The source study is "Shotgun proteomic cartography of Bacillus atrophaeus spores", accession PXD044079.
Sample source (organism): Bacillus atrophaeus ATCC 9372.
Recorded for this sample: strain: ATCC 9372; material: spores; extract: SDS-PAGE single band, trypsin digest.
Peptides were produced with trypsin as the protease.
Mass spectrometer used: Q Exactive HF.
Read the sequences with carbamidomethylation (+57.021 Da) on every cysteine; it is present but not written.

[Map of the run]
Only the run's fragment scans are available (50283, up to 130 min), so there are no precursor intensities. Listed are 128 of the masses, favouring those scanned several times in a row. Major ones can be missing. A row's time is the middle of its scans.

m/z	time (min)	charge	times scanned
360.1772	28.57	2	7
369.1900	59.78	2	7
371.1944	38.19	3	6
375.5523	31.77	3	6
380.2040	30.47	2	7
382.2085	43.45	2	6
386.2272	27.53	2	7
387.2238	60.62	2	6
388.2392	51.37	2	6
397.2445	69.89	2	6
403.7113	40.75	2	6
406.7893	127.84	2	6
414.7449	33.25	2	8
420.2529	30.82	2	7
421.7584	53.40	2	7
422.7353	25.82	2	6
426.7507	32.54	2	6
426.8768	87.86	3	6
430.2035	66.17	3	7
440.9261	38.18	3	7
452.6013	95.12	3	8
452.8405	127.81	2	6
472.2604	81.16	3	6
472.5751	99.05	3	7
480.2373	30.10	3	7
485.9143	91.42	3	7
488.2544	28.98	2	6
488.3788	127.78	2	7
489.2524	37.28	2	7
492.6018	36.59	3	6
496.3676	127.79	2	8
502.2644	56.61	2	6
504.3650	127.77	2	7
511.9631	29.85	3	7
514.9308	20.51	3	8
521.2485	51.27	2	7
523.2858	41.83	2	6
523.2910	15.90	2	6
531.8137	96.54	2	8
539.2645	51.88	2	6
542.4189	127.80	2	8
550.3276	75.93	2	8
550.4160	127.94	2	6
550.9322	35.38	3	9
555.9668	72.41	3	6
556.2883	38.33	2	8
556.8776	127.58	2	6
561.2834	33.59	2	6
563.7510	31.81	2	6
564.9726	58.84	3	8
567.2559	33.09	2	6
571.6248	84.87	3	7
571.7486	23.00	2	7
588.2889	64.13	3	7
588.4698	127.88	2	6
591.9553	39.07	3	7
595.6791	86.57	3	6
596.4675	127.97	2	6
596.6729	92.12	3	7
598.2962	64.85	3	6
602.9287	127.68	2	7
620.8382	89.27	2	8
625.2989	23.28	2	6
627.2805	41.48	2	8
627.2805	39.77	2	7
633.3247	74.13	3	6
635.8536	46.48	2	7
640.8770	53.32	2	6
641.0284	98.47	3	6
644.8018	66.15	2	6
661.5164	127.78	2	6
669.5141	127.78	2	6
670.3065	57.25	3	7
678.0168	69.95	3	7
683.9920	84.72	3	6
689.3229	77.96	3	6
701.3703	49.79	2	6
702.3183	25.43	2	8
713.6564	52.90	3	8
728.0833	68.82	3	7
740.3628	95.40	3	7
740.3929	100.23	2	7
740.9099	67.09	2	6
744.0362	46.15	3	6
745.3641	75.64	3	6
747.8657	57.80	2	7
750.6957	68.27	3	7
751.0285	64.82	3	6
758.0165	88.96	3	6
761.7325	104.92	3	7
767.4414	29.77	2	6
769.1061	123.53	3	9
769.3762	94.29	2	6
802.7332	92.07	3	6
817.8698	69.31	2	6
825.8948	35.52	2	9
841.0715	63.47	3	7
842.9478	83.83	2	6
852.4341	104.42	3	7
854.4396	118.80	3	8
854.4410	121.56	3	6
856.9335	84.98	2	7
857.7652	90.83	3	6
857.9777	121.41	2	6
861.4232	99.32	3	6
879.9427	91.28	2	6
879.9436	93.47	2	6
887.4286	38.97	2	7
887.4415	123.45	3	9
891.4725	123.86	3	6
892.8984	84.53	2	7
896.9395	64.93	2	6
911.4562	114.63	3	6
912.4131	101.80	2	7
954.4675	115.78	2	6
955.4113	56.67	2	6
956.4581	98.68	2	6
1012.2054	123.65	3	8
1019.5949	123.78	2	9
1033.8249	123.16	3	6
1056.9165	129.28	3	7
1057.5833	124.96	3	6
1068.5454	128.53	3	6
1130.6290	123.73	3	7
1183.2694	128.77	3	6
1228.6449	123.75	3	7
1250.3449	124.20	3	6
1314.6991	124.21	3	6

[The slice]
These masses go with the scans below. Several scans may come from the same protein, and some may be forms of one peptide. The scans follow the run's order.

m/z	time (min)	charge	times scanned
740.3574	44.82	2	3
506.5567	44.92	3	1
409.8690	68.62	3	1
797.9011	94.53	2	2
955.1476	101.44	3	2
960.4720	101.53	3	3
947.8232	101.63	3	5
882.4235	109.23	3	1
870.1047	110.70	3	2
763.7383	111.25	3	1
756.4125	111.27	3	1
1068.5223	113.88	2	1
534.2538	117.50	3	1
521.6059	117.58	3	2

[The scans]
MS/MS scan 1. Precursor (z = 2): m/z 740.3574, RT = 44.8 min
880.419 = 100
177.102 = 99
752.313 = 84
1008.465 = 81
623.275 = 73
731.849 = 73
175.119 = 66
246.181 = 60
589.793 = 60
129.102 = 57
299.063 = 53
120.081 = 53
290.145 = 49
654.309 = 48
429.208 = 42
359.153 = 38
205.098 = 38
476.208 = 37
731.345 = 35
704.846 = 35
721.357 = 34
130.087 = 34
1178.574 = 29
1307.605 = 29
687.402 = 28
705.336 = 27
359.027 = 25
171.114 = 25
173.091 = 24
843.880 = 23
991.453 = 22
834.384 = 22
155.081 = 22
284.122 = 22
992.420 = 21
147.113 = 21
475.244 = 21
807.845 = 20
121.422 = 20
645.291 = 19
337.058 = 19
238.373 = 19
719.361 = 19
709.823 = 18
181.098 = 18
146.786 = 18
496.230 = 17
Best match: ATEGLQKEFGEDR, 99%
Source protein: Pyruvate dehydrogenase (E1 subunit beta) (BATR1942_05065, A0ABN3ZBK5)
Fragment ions: y7+ (880.419); internal FG-CO (177.102); y6+ (752.313); y8+ (1008.465); y5+ (623.275); precursor-NH3++ (731.849); y1+ (175.119); y10++ (589.793); imm F (120.081); y2+ (290.145); y11++ (654.309); b4+ (359.153); internal FG (205.098); y4+ (476.208); precursor-H2O++ (731.345); y12++ (704.846); y10+ (1178.574); y11+ (1307.605); internal GL (171.114); b2+ (173.091); y8-NH3+ (991.453); b2-H2O+ (155.081); b3-H2O+ (284.122); y8-NH3++ (496.230)

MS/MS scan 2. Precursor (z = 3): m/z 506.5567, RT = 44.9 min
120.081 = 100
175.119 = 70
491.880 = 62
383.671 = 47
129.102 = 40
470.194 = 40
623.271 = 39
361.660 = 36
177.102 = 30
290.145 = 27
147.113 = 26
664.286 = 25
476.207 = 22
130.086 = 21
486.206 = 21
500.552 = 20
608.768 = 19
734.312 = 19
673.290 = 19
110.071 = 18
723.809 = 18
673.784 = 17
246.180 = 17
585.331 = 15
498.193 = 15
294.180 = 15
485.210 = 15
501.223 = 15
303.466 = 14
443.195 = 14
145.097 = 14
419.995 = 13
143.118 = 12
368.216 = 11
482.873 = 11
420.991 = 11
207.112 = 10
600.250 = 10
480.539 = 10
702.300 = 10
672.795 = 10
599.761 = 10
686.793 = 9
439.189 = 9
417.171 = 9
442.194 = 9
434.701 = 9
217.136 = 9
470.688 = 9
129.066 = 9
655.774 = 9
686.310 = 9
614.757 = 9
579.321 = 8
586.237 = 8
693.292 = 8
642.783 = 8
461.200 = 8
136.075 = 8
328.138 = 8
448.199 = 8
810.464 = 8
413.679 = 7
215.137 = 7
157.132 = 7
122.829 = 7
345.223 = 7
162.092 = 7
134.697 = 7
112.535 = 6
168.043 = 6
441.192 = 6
Relative to scan 1, this peptide measures about 37.95 Da heavier. Recurring here: scan 1's y1+, y2+, y4+ and y5+. Moved by the same mass, divided by the ion's charge: that scan's y11++ to 673.290, y12++ to 723.809.
Best match: ATEGLQKEFGEDR with a calcium ion in place of two protons (+37.947 Da); the site is not settled, 90%
Source protein: Pyruvate dehydrogenase (E1 subunit beta) (BATR1942_05065, A0ABN3ZBK5)
Fragment ions: imm F (120.081); y1+ (175.119); b7++ (383.671); y5+ (623.271); y2+ (290.145); y11-H2O++ (664.286); y4+ (476.207); precursor-H2O+++ (500.552); y6-H2O+ (734.312); y11++ (673.290); y12++ (723.809); a2+ (145.097); y12+++ (482.873); b8-H2O++ (439.189); b11++ (614.757); b8++ (448.199)

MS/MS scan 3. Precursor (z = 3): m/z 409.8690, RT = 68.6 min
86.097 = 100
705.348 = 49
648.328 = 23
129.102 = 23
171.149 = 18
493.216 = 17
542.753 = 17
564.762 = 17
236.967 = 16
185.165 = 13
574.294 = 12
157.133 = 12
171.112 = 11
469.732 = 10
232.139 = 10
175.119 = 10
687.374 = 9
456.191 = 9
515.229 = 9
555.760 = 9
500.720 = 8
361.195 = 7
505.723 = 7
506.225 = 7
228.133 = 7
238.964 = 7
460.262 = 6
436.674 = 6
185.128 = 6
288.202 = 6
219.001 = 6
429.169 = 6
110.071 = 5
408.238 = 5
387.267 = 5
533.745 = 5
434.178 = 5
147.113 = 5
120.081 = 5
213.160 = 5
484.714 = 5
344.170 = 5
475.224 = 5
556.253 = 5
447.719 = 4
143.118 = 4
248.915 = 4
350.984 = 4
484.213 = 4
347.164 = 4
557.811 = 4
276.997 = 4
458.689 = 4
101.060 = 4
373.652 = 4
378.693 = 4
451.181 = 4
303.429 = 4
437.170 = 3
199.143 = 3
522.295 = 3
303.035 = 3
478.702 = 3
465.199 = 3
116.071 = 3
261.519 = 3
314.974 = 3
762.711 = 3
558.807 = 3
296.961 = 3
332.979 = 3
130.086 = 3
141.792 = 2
Best match: unassigned

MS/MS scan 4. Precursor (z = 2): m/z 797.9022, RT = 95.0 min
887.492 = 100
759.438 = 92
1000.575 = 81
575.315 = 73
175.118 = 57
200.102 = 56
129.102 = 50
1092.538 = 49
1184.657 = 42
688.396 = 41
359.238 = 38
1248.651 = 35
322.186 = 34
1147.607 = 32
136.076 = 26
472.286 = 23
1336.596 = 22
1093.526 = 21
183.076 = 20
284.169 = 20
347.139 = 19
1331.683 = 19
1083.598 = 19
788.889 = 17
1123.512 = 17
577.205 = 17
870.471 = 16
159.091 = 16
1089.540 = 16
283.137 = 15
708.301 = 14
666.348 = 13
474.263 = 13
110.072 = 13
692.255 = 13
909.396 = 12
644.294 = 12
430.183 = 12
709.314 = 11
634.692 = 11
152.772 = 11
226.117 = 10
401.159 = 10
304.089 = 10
Best match: AQM[Oxidation]TM[Oxidation]IQAITDALR, 99%
Source protein: Pyruvate dehydrogenase (E1 subunit beta) (BATR1942_05065, A0ABN3ZBK5)
Fragment ions: y8+ (887.492); y7+ (759.438); y9+ (1000.575); y5+ (575.315); y1+ (175.118); b2+ (200.102); y11-CH4SO+ (1184.657); y6+ (688.396); y3+ (359.238); y11+ (1248.651); y10+ (1147.607); b2-NH3+ (183.076); b3+ (347.139); precursor-H2O++ (788.889); b5-H2O+ (577.205); y8-NH3+ (870.471); b3-CH4SO+ (283.137); b6+ (708.301); y4+ (474.263)

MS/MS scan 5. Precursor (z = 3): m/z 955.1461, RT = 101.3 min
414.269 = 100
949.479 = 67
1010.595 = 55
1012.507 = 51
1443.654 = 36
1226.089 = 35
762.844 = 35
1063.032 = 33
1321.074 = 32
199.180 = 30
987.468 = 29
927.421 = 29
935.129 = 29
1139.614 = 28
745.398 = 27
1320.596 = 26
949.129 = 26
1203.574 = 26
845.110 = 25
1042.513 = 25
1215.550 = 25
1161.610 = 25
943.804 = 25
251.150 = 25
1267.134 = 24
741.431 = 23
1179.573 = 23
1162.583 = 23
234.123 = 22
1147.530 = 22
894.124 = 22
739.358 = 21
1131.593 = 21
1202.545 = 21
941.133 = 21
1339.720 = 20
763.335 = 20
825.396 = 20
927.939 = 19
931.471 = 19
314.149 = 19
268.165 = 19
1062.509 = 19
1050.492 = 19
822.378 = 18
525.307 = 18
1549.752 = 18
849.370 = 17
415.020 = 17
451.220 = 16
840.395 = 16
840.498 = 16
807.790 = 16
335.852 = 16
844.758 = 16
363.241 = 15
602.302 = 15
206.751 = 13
Best match: SPFGGGVHTPELHADSLEGLVAQQPGLK plus a sodium ion in place of a proton (+21.982 Da), site not determined, 40%; alternatively anything else, 60%
Source protein: Pyruvate dehydrogenase (E1 subunit beta) (BATR1942_05065, A0ABN3ZBK5), if the peptide is right
Fragment ions: y4+ (414.269); precursor-NH3+++ (949.479); y10+ (1010.595); y19++ (1012.507); y20++ (1063.032); b18++ (927.421); precursor-H2O+++ (949.129); y11+ (1161.610); y7+ (741.431); b12+ (1179.573); b8+ (739.358); y21++ (1131.593); b3-H2O+ (314.149); internal PGL (268.165); b9-H2O+ (822.378); y5-NH3+ (525.307); b9+ (840.395); y8+ (840.498); y25+++ (844.758); b7+ (602.302)

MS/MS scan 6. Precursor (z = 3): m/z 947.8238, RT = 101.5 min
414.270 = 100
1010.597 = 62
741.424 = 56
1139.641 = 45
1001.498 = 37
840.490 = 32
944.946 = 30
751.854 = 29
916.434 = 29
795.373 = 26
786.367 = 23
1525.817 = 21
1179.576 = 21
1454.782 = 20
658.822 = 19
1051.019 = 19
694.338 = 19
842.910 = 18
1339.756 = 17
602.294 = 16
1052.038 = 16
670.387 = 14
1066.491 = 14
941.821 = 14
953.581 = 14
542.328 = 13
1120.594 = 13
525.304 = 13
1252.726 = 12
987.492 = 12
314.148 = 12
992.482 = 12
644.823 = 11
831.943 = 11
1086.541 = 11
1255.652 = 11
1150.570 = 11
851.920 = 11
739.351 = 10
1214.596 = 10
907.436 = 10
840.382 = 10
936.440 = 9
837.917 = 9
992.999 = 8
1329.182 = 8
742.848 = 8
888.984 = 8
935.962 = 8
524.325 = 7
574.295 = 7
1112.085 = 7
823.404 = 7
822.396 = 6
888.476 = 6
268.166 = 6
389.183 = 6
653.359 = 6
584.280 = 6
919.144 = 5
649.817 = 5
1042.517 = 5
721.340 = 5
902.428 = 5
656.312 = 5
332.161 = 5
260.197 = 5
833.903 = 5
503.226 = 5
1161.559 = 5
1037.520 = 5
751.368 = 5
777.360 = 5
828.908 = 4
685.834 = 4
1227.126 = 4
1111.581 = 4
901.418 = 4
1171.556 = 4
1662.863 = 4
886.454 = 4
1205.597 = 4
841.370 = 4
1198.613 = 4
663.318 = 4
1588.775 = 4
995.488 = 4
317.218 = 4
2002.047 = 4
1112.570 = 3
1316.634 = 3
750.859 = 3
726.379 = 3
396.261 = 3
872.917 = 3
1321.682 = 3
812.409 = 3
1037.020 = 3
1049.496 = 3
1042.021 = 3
Best match: SPFGGGVHTPELHADSLEGLVAQQPGLK, 99%
Source protein: Pyruvate dehydrogenase (E1 subunit beta) (BATR1942_05065, A0ABN3ZBK5)
Fragment ions: y4+ (414.270); y10+ (1010.597); y7+ (741.424); y11+ (1139.641); b20++ (1001.498); y8+ (840.490); b19++ (944.946); b15++ (751.854); b18++ (916.434); b16++ (795.373); b16-H2O++ (786.367); y15+ (1525.817); b12+ (1179.576); y14+ (1454.782); b13++ (658.822); b21++ (1051.019); b14++ (694.338); b17-H2O++ (842.910); y13+ (1339.756); b7+ (602.294); y6+ (670.387); b11+ (1066.491); precursor-H2O+++ (941.821); y9+ (953.581); y5+ (542.328); y21++ (1120.594); y5-NH3+ (525.304); y12+ (1252.726); b3-H2O+ (314.148); b20-H2O++ (992.482); y16++ (831.943); b22++ (1086.541); y25++ (1255.652); b23++ (1150.570); b17++ (851.920); b8+ (739.351); b24++ (1214.596); b18-H2O++ (907.436); y26++ (1329.182); b15-H2O++ (742.848); y17++ isotope (888.984); a7+ (574.295); y21-NH3++ (1112.085); b9-H2O+ (822.396); y17++ (888.476); internal PGL (268.166); b4+ (389.183); y6-NH3+ (653.359); b7-H2O+ (584.280); b13-H2O++ (649.817); b21-H2O++ isotope (1042.517); b8-H2O+ (721.340); b3+ (332.161); y2+ (260.197); b6+ (503.226); b12-H2O+ (1161.559); y24++ (1227.126); y21-H2O++ (1111.581); y16+ (1662.863); y26+++ (886.454); b24-H2O++ (1205.597); y3+ (317.218); y19+ (2002.047); b13+ (1316.634); y4-H2O+ (396.261); b21-H2O++ (1042.021)

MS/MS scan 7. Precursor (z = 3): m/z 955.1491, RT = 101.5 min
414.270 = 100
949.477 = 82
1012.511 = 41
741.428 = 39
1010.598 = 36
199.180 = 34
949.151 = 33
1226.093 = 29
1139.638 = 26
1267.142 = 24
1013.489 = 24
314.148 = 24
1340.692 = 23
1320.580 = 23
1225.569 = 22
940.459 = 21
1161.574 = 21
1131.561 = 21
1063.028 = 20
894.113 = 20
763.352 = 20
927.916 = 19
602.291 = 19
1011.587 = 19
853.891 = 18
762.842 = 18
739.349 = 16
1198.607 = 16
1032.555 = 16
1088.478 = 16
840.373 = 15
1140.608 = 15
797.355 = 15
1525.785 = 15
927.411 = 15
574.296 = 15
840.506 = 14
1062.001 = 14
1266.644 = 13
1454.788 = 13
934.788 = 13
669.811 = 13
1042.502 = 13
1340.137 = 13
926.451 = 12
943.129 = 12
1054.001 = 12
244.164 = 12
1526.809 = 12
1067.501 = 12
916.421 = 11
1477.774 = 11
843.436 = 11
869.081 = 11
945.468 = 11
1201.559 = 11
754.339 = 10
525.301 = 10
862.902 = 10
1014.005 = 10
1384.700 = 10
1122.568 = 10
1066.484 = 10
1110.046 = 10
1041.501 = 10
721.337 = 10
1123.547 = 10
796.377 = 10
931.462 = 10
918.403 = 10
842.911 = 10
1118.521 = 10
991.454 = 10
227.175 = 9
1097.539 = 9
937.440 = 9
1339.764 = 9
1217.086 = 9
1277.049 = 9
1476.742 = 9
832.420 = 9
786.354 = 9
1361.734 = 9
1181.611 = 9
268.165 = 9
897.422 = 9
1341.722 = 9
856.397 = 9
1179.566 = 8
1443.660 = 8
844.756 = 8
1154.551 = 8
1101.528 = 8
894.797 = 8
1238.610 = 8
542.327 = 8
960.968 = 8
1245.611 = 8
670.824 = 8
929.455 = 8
Compared with scan 6, the neutral mass is about 21.98 Da heavier. Shared peaks include that scan's y4+, y5+, y7+, y8+, y10+, y11+, y13+ and y14+. Moved by the same mass, divided by the ion's charge: that scan's b11+ to 1088.478, b12+ to 1201.559, b13++ to 669.811, b15++ to 762.842, b17++ to 862.902.
Best match: SPFGGGVHTPELHADSLEGLVAQQPGLK plus a sodium ion in place of a proton (+21.982 Da), site not determined, 90%
Source protein: Pyruvate dehydrogenase (E1 subunit beta) (BATR1942_05065, A0ABN3ZBK5)
Fragment ions: y4+ (414.270); precursor-NH3+++ (949.477); y19++ (1012.511); y7+ (741.428); y10+ (1010.598); precursor-H2O+++ (949.151); y11+ (1139.638); y25++ isotope (1267.142); b3-H2O+ (314.148); b24++ (1225.569); b23++ (1161.574); y21++ (1131.561); y20++ (1063.028); b18++ isotope (927.916); b7+ (602.291); b17-H2O++ (853.891); b15++ (762.842); b8+ (739.349); b11+ (1088.478); b16-H2O++ (797.355); b18++ (927.411); a7+ (574.296); y8+ (840.506); b21++ (1062.001); y25++ (1266.644); y14+ (1454.788); b13++ (669.811); b12+ (1201.559); y5-NH3+ (525.301); b17++ (862.902); y21-H2O++ (1122.568); b8-H2O+ (721.337); b18-H2O++ (918.403); b22++ (1097.539); b10+ (937.440); y13+ (1339.764); b24-NH3++ (1217.086); internal PGL (268.165); y5+ (542.327)

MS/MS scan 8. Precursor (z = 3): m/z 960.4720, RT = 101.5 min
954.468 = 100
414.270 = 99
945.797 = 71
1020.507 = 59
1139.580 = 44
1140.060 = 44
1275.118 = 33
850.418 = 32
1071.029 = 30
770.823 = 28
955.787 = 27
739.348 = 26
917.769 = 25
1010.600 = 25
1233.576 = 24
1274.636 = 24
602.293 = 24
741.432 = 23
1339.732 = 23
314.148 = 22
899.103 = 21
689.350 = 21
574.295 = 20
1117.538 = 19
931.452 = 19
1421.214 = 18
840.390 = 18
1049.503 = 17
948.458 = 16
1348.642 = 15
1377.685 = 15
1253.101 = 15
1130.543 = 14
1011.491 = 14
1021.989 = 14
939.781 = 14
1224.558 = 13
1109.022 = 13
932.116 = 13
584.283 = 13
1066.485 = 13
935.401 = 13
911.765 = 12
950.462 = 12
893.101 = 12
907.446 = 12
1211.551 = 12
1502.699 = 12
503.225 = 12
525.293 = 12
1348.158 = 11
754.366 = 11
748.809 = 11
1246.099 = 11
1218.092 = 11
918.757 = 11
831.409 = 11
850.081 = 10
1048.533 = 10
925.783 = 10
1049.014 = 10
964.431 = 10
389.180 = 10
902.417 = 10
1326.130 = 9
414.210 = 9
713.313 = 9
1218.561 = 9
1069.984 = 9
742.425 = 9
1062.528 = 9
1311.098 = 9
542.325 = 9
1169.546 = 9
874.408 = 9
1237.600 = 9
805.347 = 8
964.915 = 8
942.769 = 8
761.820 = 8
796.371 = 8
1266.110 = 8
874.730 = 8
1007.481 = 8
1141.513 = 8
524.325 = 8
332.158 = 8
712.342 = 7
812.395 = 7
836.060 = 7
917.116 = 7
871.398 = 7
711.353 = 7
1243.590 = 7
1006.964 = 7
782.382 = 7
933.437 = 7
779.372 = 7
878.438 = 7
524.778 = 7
Against scan 6, this peptide measures about 37.94 Da heavier. Shared peaks include that scan's b6+, b7+, b8+, b11+, y4+, y5+, y7+ and y10+. Moved by the same mass, divided by the ion's charge: that scan's b18++ to 935.401, b21++ to 1069.984, b23++ to 1169.546, b24++ to 1233.576, y13+ to 1377.685.
Best match: SPFGGGVHTPELHADSLEGLVAQQPGLK plus a calcium ion in place of two protons (+37.947 Da), site not determined, 90%
Source protein: Pyruvate dehydrogenase (E1 subunit beta) (BATR1942_05065, A0ABN3ZBK5)
Fragment ions: precursor-H2O+++ (954.468); y4+ (414.270); y19++ (1020.507); y21++ (1139.580); y20++ (1071.029); b8+ (739.348); y10+ (1010.600); b24++ (1233.576); y25++ (1274.636); b7+ (602.293); y7+ (741.432); b3-H2O+ (314.148); y26+++ (899.103); y13++ (689.350); a7+ (574.295); y27+++ (931.452); b9+ (840.390); y13+ (1377.685); y21-H2O++ (1130.543); y19-H2O++ (1011.491); b24-H2O++ (1224.558); b7-H2O+ (584.283); b11+ (1066.485); b18++ (935.401); y17++ (907.446); b15+ (1502.699); b6+ (503.225); y5-NH3+ (525.293); y26++ (1348.158); y24++ (1246.099); y25+++ (850.081); b4+ (389.180); b21++ (1069.984); y20-NH3++ (1062.528); y5+ (542.325); b23++ (1169.546); y24-NH3++ (1237.600); y25-NH3++ (1266.110); b3+ (332.158); a8+ (711.353); y15++ (782.382)

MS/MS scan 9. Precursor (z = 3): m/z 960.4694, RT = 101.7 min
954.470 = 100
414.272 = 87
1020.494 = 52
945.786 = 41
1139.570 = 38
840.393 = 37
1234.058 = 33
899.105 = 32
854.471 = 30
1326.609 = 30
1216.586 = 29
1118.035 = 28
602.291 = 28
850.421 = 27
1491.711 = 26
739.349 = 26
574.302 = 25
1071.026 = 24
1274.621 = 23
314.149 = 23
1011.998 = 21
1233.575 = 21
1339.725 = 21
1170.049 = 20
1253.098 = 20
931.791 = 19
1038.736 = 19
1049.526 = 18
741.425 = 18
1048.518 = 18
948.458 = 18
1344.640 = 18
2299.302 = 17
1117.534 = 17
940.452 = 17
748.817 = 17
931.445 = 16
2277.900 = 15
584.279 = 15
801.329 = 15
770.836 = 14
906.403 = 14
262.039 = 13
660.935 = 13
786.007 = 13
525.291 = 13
Best match: SPFGGGVHTPELHADSLEGLVAQQPGLK, carrying a calcium ion in place of two protons (+37.947 Da) at an undetermined site, 40%; alternatively anything else, 60%
Source protein: Pyruvate dehydrogenase (E1 subunit beta) (BATR1942_05065, A0ABN3ZBK5), if the peptide is right
Fragment ions: precursor-H2O+++ (954.470); y4+ (414.272); y19++ (1020.494); y21++ (1139.570); b9+ (840.393); y26+++ (899.105); b7+ (602.291); b8+ (739.349); y20++ (1071.026); y25++ (1274.621); b3-H2O+ (314.149); y19-NH3++ (1011.998); b24++ (1233.575); y7+ (741.425); b7-H2O+ (584.279); b15++ (770.836)

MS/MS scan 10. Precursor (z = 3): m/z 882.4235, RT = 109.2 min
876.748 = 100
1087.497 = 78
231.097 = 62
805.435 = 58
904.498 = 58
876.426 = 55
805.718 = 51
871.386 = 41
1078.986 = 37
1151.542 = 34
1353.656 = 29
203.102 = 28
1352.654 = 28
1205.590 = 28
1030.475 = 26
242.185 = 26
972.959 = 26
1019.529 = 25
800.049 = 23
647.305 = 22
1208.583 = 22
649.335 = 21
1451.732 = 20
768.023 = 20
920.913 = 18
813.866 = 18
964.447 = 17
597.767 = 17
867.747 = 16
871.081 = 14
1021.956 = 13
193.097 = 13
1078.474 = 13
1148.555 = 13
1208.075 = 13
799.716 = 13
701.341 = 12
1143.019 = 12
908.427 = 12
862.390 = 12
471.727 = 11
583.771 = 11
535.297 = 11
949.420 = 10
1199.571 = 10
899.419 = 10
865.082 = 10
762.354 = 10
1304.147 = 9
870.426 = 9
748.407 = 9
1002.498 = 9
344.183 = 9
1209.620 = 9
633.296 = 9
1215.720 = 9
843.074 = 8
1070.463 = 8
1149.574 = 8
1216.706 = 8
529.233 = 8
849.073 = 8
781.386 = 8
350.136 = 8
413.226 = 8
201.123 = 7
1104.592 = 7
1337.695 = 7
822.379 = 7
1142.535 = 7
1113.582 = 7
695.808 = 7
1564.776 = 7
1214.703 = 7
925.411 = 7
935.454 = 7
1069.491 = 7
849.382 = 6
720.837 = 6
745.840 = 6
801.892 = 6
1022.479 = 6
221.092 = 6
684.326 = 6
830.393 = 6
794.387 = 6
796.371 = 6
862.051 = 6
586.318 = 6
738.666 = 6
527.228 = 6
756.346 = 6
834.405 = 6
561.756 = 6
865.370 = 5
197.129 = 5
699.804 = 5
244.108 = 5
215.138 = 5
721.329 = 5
Best match: unassigned

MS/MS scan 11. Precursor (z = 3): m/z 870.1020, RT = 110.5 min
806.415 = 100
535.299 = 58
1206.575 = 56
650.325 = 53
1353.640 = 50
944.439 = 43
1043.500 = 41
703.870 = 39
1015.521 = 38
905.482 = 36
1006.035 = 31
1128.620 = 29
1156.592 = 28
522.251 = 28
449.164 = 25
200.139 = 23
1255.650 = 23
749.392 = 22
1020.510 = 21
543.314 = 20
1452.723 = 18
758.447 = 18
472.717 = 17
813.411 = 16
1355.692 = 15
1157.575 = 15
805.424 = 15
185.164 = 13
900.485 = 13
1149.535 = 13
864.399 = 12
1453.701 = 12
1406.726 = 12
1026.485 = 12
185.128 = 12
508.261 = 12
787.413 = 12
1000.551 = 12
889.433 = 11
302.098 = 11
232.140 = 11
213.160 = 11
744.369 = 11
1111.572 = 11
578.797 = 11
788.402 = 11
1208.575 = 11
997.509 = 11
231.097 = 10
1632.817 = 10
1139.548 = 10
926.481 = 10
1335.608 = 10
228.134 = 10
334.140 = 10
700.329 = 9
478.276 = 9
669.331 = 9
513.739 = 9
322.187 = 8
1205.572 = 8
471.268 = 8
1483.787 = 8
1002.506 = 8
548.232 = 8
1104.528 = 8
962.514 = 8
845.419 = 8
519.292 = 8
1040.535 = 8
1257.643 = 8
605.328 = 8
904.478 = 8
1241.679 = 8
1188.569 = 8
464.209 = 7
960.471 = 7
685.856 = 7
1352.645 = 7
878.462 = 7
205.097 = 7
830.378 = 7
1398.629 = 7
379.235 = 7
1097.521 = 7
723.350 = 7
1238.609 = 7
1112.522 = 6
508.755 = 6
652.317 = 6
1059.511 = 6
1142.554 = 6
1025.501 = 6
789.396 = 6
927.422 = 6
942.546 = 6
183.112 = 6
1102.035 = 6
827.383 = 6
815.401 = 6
Best match: TELKNDENVLVFGEDVGVN[Deamidated]GGVFR, 99%
Source protein: Pyruvate dehydrogenase (E1 subunit beta) (BATR1942_05065, A0ABN3ZBK5)
Fragment ions: y8+ (806.415); y5+ (535.299); y12+ (1206.575); y6+ (650.325); y13+ (1353.640); b8+ (944.439); b9+ (1043.500); y9+ (905.482); b10+ (1156.592); b9++ (522.251); internal FGED (449.164); b11+ (1255.650); y7+ (749.392); y10+ (1020.510); y14+ (1452.723); b8++ (472.717); internal VL-CO (185.164); internal GED (302.098); internal VL (213.160); b10++ (578.797); b23-H2O++ (1208.575); b2+ (231.097); b10-NH3+ (1139.548); internal FGE (334.140); y4+ (478.276); b9-NH3++ (513.739); y2+ (322.187); y10-H2O+ (1002.506); y12-H2O+ (1188.569); b8-NH3++ (464.209); internal FG (205.097); b7+ (830.378); y8-NH3+ (789.396)

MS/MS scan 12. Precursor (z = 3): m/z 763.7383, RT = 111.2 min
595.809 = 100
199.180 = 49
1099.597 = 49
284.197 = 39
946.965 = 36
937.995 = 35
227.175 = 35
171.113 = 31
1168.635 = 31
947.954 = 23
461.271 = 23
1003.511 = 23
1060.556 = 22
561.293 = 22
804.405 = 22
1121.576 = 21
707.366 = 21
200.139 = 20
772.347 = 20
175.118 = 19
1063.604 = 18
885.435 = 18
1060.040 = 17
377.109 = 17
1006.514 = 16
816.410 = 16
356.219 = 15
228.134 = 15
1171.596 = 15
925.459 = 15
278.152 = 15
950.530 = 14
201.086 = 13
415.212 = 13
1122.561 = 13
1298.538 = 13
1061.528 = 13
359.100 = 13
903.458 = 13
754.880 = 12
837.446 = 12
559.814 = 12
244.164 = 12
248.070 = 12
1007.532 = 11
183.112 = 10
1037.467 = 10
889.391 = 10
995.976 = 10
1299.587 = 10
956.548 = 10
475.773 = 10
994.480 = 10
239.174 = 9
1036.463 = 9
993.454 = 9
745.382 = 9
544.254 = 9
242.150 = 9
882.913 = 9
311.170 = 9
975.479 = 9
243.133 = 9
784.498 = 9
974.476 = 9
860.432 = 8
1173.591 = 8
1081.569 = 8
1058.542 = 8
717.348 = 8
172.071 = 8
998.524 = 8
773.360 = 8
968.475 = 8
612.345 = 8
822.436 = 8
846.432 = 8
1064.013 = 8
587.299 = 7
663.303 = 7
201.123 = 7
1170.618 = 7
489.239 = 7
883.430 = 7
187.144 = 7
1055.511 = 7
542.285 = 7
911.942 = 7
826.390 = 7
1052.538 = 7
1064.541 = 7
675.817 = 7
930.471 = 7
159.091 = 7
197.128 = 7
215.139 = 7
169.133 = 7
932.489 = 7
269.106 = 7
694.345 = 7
Best match: unassigned

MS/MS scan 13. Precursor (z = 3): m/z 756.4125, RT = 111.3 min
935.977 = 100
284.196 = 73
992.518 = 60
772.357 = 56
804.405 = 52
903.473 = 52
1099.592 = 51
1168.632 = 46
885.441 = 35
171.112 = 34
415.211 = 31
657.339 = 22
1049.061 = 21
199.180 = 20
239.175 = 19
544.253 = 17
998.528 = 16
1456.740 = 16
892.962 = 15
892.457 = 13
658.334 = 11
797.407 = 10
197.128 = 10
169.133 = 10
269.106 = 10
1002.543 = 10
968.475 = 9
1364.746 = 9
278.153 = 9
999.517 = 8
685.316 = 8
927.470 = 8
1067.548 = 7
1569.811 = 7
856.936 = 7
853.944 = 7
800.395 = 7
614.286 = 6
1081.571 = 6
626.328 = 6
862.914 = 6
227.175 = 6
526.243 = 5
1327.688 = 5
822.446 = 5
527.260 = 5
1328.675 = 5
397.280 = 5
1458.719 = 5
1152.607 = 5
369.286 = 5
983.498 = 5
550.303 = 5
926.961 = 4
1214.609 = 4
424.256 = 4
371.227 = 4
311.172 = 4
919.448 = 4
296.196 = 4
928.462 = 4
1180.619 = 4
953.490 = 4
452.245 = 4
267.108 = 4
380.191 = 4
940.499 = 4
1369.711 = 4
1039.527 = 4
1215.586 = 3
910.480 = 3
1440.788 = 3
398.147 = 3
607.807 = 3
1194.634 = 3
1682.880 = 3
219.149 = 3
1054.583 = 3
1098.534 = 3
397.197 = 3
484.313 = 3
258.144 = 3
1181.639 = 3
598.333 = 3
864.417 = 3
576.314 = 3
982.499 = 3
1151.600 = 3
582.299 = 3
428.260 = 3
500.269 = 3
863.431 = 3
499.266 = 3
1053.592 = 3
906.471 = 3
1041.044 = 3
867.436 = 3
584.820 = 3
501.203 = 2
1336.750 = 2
Best match: GLLISAIRDNDPVVFLEHMK, 99%
Source protein: Pyruvate dehydrogenase (E1 subunit beta) (BATR1942_05065, A0ABN3ZBK5)
Fragment ions: y16++ (935.977); b3+ (284.196); y17++ (992.518); y6+ (804.405); y7+ (903.473); y9+ (1099.592); b11+ (1168.632); b2+ (171.112); y3+ (415.211); y5+ (657.339); y18++ (1049.061); internal LL-CO (199.180); y4+ (544.253); y15++ isotope (892.962); y15++ (892.457); internal PV (197.128); internal PV-CO (169.133); internal HM (269.106); y8+ (1002.543); b13+ (1364.746); y2+ (278.153); y16-NH3++ (927.470); y14++ (856.936); y13++ (800.395); y9-H2O+ (1081.571); internal LL (227.175); y4-H2O+ (526.243); internal FLEH (527.260); y11+ (1328.675); b4+ (397.280); a4+ (369.286); y17-H2O++ (983.498); y9++ (550.303); y16-H2O++ (926.961); y10+ (1214.609); internal PVV (296.196); y7++ (452.245); internal EH (267.108); internal LEH (380.191); internal EHM (398.147); y10++ (607.807); y3-H2O+ (397.197); b5+ (484.313); b11-NH3++ (576.314); b11-NH3+ (1151.600); internal SAIR (428.260); b10+ (1053.592); b11++ (584.820); internal RDND (501.203); a13+ (1336.750)

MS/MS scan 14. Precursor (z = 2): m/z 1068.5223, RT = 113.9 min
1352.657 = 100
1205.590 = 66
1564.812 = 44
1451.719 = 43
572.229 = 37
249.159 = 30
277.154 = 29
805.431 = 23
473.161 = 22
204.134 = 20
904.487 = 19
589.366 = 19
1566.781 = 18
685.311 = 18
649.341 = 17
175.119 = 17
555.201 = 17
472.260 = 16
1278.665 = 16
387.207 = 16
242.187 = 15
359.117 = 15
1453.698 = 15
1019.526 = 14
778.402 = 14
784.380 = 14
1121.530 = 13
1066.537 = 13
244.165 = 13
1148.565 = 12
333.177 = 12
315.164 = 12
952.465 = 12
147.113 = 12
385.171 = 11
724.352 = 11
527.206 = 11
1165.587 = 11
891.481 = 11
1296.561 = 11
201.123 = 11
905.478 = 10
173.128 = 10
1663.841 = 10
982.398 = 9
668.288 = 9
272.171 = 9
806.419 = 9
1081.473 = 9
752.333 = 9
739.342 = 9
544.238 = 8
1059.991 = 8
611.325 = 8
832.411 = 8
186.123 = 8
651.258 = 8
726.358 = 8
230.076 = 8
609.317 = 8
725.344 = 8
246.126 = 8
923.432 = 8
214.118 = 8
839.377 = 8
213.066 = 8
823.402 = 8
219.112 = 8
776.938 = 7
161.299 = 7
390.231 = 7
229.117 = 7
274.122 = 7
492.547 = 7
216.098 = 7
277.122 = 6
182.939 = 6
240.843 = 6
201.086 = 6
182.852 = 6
Best match: NDENVLVFGEDVGVNGGVFR, 99%
Source protein: Pyruvate dehydrogenase (E1 subunit beta) (BATR1942_05065, A0ABN3ZBK5)
Fragment ions: y13+ (1352.657); y12+ (1205.590); y15+ (1564.812); y14+ (1451.719); b5+ (572.229); y8+ (805.431); b4+ (473.161); y9+ (904.487); b6+ (685.311); y6+ (649.341); y1+ (175.119); b5-NH3+ (555.201); b3+ (359.117); y10+ (1019.526); b7+ (784.380); y11+ (1148.565); b6-NH3+ (668.288); a5+ (544.238); precursor-NH3++ (1059.991); internal NV-CO (186.123); y14++ (726.358); b2+ (230.076); internal NV (214.118)

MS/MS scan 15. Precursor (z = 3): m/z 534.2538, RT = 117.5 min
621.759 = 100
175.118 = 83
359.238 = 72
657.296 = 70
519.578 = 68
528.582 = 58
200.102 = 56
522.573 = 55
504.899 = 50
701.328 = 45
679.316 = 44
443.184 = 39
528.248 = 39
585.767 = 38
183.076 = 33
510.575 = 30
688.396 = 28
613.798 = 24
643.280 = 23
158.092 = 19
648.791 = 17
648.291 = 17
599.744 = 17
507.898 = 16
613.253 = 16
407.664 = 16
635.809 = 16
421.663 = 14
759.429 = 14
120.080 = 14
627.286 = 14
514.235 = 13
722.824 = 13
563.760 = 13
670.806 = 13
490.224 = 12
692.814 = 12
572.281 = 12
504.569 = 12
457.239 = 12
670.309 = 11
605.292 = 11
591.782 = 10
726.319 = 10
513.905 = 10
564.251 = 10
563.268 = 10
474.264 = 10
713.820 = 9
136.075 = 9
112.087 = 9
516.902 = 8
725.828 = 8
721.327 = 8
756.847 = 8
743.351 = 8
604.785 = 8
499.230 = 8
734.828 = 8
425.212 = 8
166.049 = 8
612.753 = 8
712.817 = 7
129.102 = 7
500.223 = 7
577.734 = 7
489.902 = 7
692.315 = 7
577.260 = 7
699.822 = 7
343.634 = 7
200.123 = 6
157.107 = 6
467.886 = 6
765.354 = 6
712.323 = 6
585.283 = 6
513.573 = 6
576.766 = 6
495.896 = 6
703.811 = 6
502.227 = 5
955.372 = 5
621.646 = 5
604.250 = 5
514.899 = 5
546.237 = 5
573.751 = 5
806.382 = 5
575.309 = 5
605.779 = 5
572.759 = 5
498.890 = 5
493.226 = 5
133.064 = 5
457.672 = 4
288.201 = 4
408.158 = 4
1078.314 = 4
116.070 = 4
Best match: no confident match

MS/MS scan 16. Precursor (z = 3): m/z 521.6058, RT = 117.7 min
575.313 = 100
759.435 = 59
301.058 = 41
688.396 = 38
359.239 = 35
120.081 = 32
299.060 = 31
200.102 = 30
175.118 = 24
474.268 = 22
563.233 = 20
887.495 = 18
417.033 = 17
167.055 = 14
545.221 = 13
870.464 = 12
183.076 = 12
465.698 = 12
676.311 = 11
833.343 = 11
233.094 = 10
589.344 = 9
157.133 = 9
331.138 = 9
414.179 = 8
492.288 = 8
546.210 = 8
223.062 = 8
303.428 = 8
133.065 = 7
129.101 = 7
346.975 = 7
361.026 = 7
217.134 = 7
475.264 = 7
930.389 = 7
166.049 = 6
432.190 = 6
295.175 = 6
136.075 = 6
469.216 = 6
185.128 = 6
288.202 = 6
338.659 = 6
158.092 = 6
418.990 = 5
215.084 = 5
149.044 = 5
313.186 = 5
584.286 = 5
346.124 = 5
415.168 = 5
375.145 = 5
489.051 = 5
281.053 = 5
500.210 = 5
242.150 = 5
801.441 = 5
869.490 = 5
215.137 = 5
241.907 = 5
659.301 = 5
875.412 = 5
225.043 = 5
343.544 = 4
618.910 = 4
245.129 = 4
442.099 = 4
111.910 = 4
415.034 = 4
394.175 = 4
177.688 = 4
Relative to scan 4, the neutral mass is about 31.99 Da lighter. Recurring here: scan 4's b2+, y1+, y3+, y4+, y5+, y6+, y7+ and y8+. Moved by the same mass: scan 4's b6+ to 676.311.
Best match: AQMTMIQAITDALR, 99%
Source protein: Pyruvate dehydrogenase (E1 subunit beta) (BATR1942_05065, A0ABN3ZBK5)
Fragment ions: y5+ (575.313); y7+ (759.435); y6+ (688.396); y3+ (359.239); b2+ (200.102); y1+ (175.118); y4+ (474.268); b5+ (563.233); y8+ (887.495); b5-H2O+ (545.221); y8-NH3+ (870.464); b2-NH3+ (183.076); b6+ (676.311); internal MT (233.094); internal AI-CO (157.133); b4-H2O+ (414.179); internal MI-CO (217.134); b4+ (432.190); internal AI (185.128); y2+ (288.202); y1-NH3+ (158.092); internal MT-H2O (215.084); internal IQA (313.186); internal IQ (242.150); y8-H2O+ (869.490); internal IT (215.137); b8+ (875.412); internal MI (245.129)

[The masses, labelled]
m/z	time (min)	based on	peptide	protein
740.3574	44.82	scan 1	ATEGLQKEFGEDR	Pyruvate dehydrogenase (E1 subunit beta) (A0ABN3ZBK5)
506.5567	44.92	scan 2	ATEGLQKEFGEDR with a calcium ion in place of two protons (+37.947 Da); the site is not settled	Pyruvate dehydrogenase (E1 subunit beta) (A0ABN3ZBK5)
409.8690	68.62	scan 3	unknown	-
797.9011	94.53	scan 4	AQM[Oxidation]TM[Oxidation]IQAITDALR	Pyruvate dehydrogenase (E1 subunit beta) (A0ABN3ZBK5)
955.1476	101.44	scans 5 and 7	SPFGGGVHTPELHADSLEGLVAQQPGLK and a sodium ion in place of a proton (+21.982 Da), position not fixed by the fragments	Pyruvate dehydrogenase (E1 subunit beta) (A0ABN3ZBK5)
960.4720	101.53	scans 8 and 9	SPFGGGVHTPELHADSLEGLVAQQPGLK with a calcium ion in place of two protons (+37.947 Da); the site is not settled	Pyruvate dehydrogenase (E1 subunit beta) (A0ABN3ZBK5)
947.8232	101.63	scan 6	SPFGGGVHTPELHADSLEGLVAQQPGLK	Pyruvate dehydrogenase (E1 subunit beta) (A0ABN3ZBK5)
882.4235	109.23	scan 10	unknown	-
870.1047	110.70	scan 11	TELKNDENVLVFGEDVGVN[Deamidated]GGVFR	Pyruvate dehydrogenase (E1 subunit beta) (A0ABN3ZBK5)
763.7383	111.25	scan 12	unknown	-
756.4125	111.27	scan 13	GLLISAIRDNDPVVFLEHMK	Pyruvate dehydrogenase (E1 subunit beta) (A0ABN3ZBK5)
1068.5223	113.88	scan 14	NDENVLVFGEDVGVNGGVFR	Pyruvate dehydrogenase (E1 subunit beta) (A0ABN3ZBK5)
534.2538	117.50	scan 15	unknown	-
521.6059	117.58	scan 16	AQMTMIQAITDALR	Pyruvate dehydrogenase (E1 subunit beta) (A0ABN3ZBK5)

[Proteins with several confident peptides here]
- Scans 1, 2, 4, 6, 7, 8, 11, 13, 14 and 16: 6 peptides of Pyruvate dehydrogenase (E1 subunit beta) (BATR1942_05065, A0ABN3ZBK5). These scans cover residues 2-52, 117-144 and 156-175 of its 325 residues. Scans 5 and 9 may belong here too.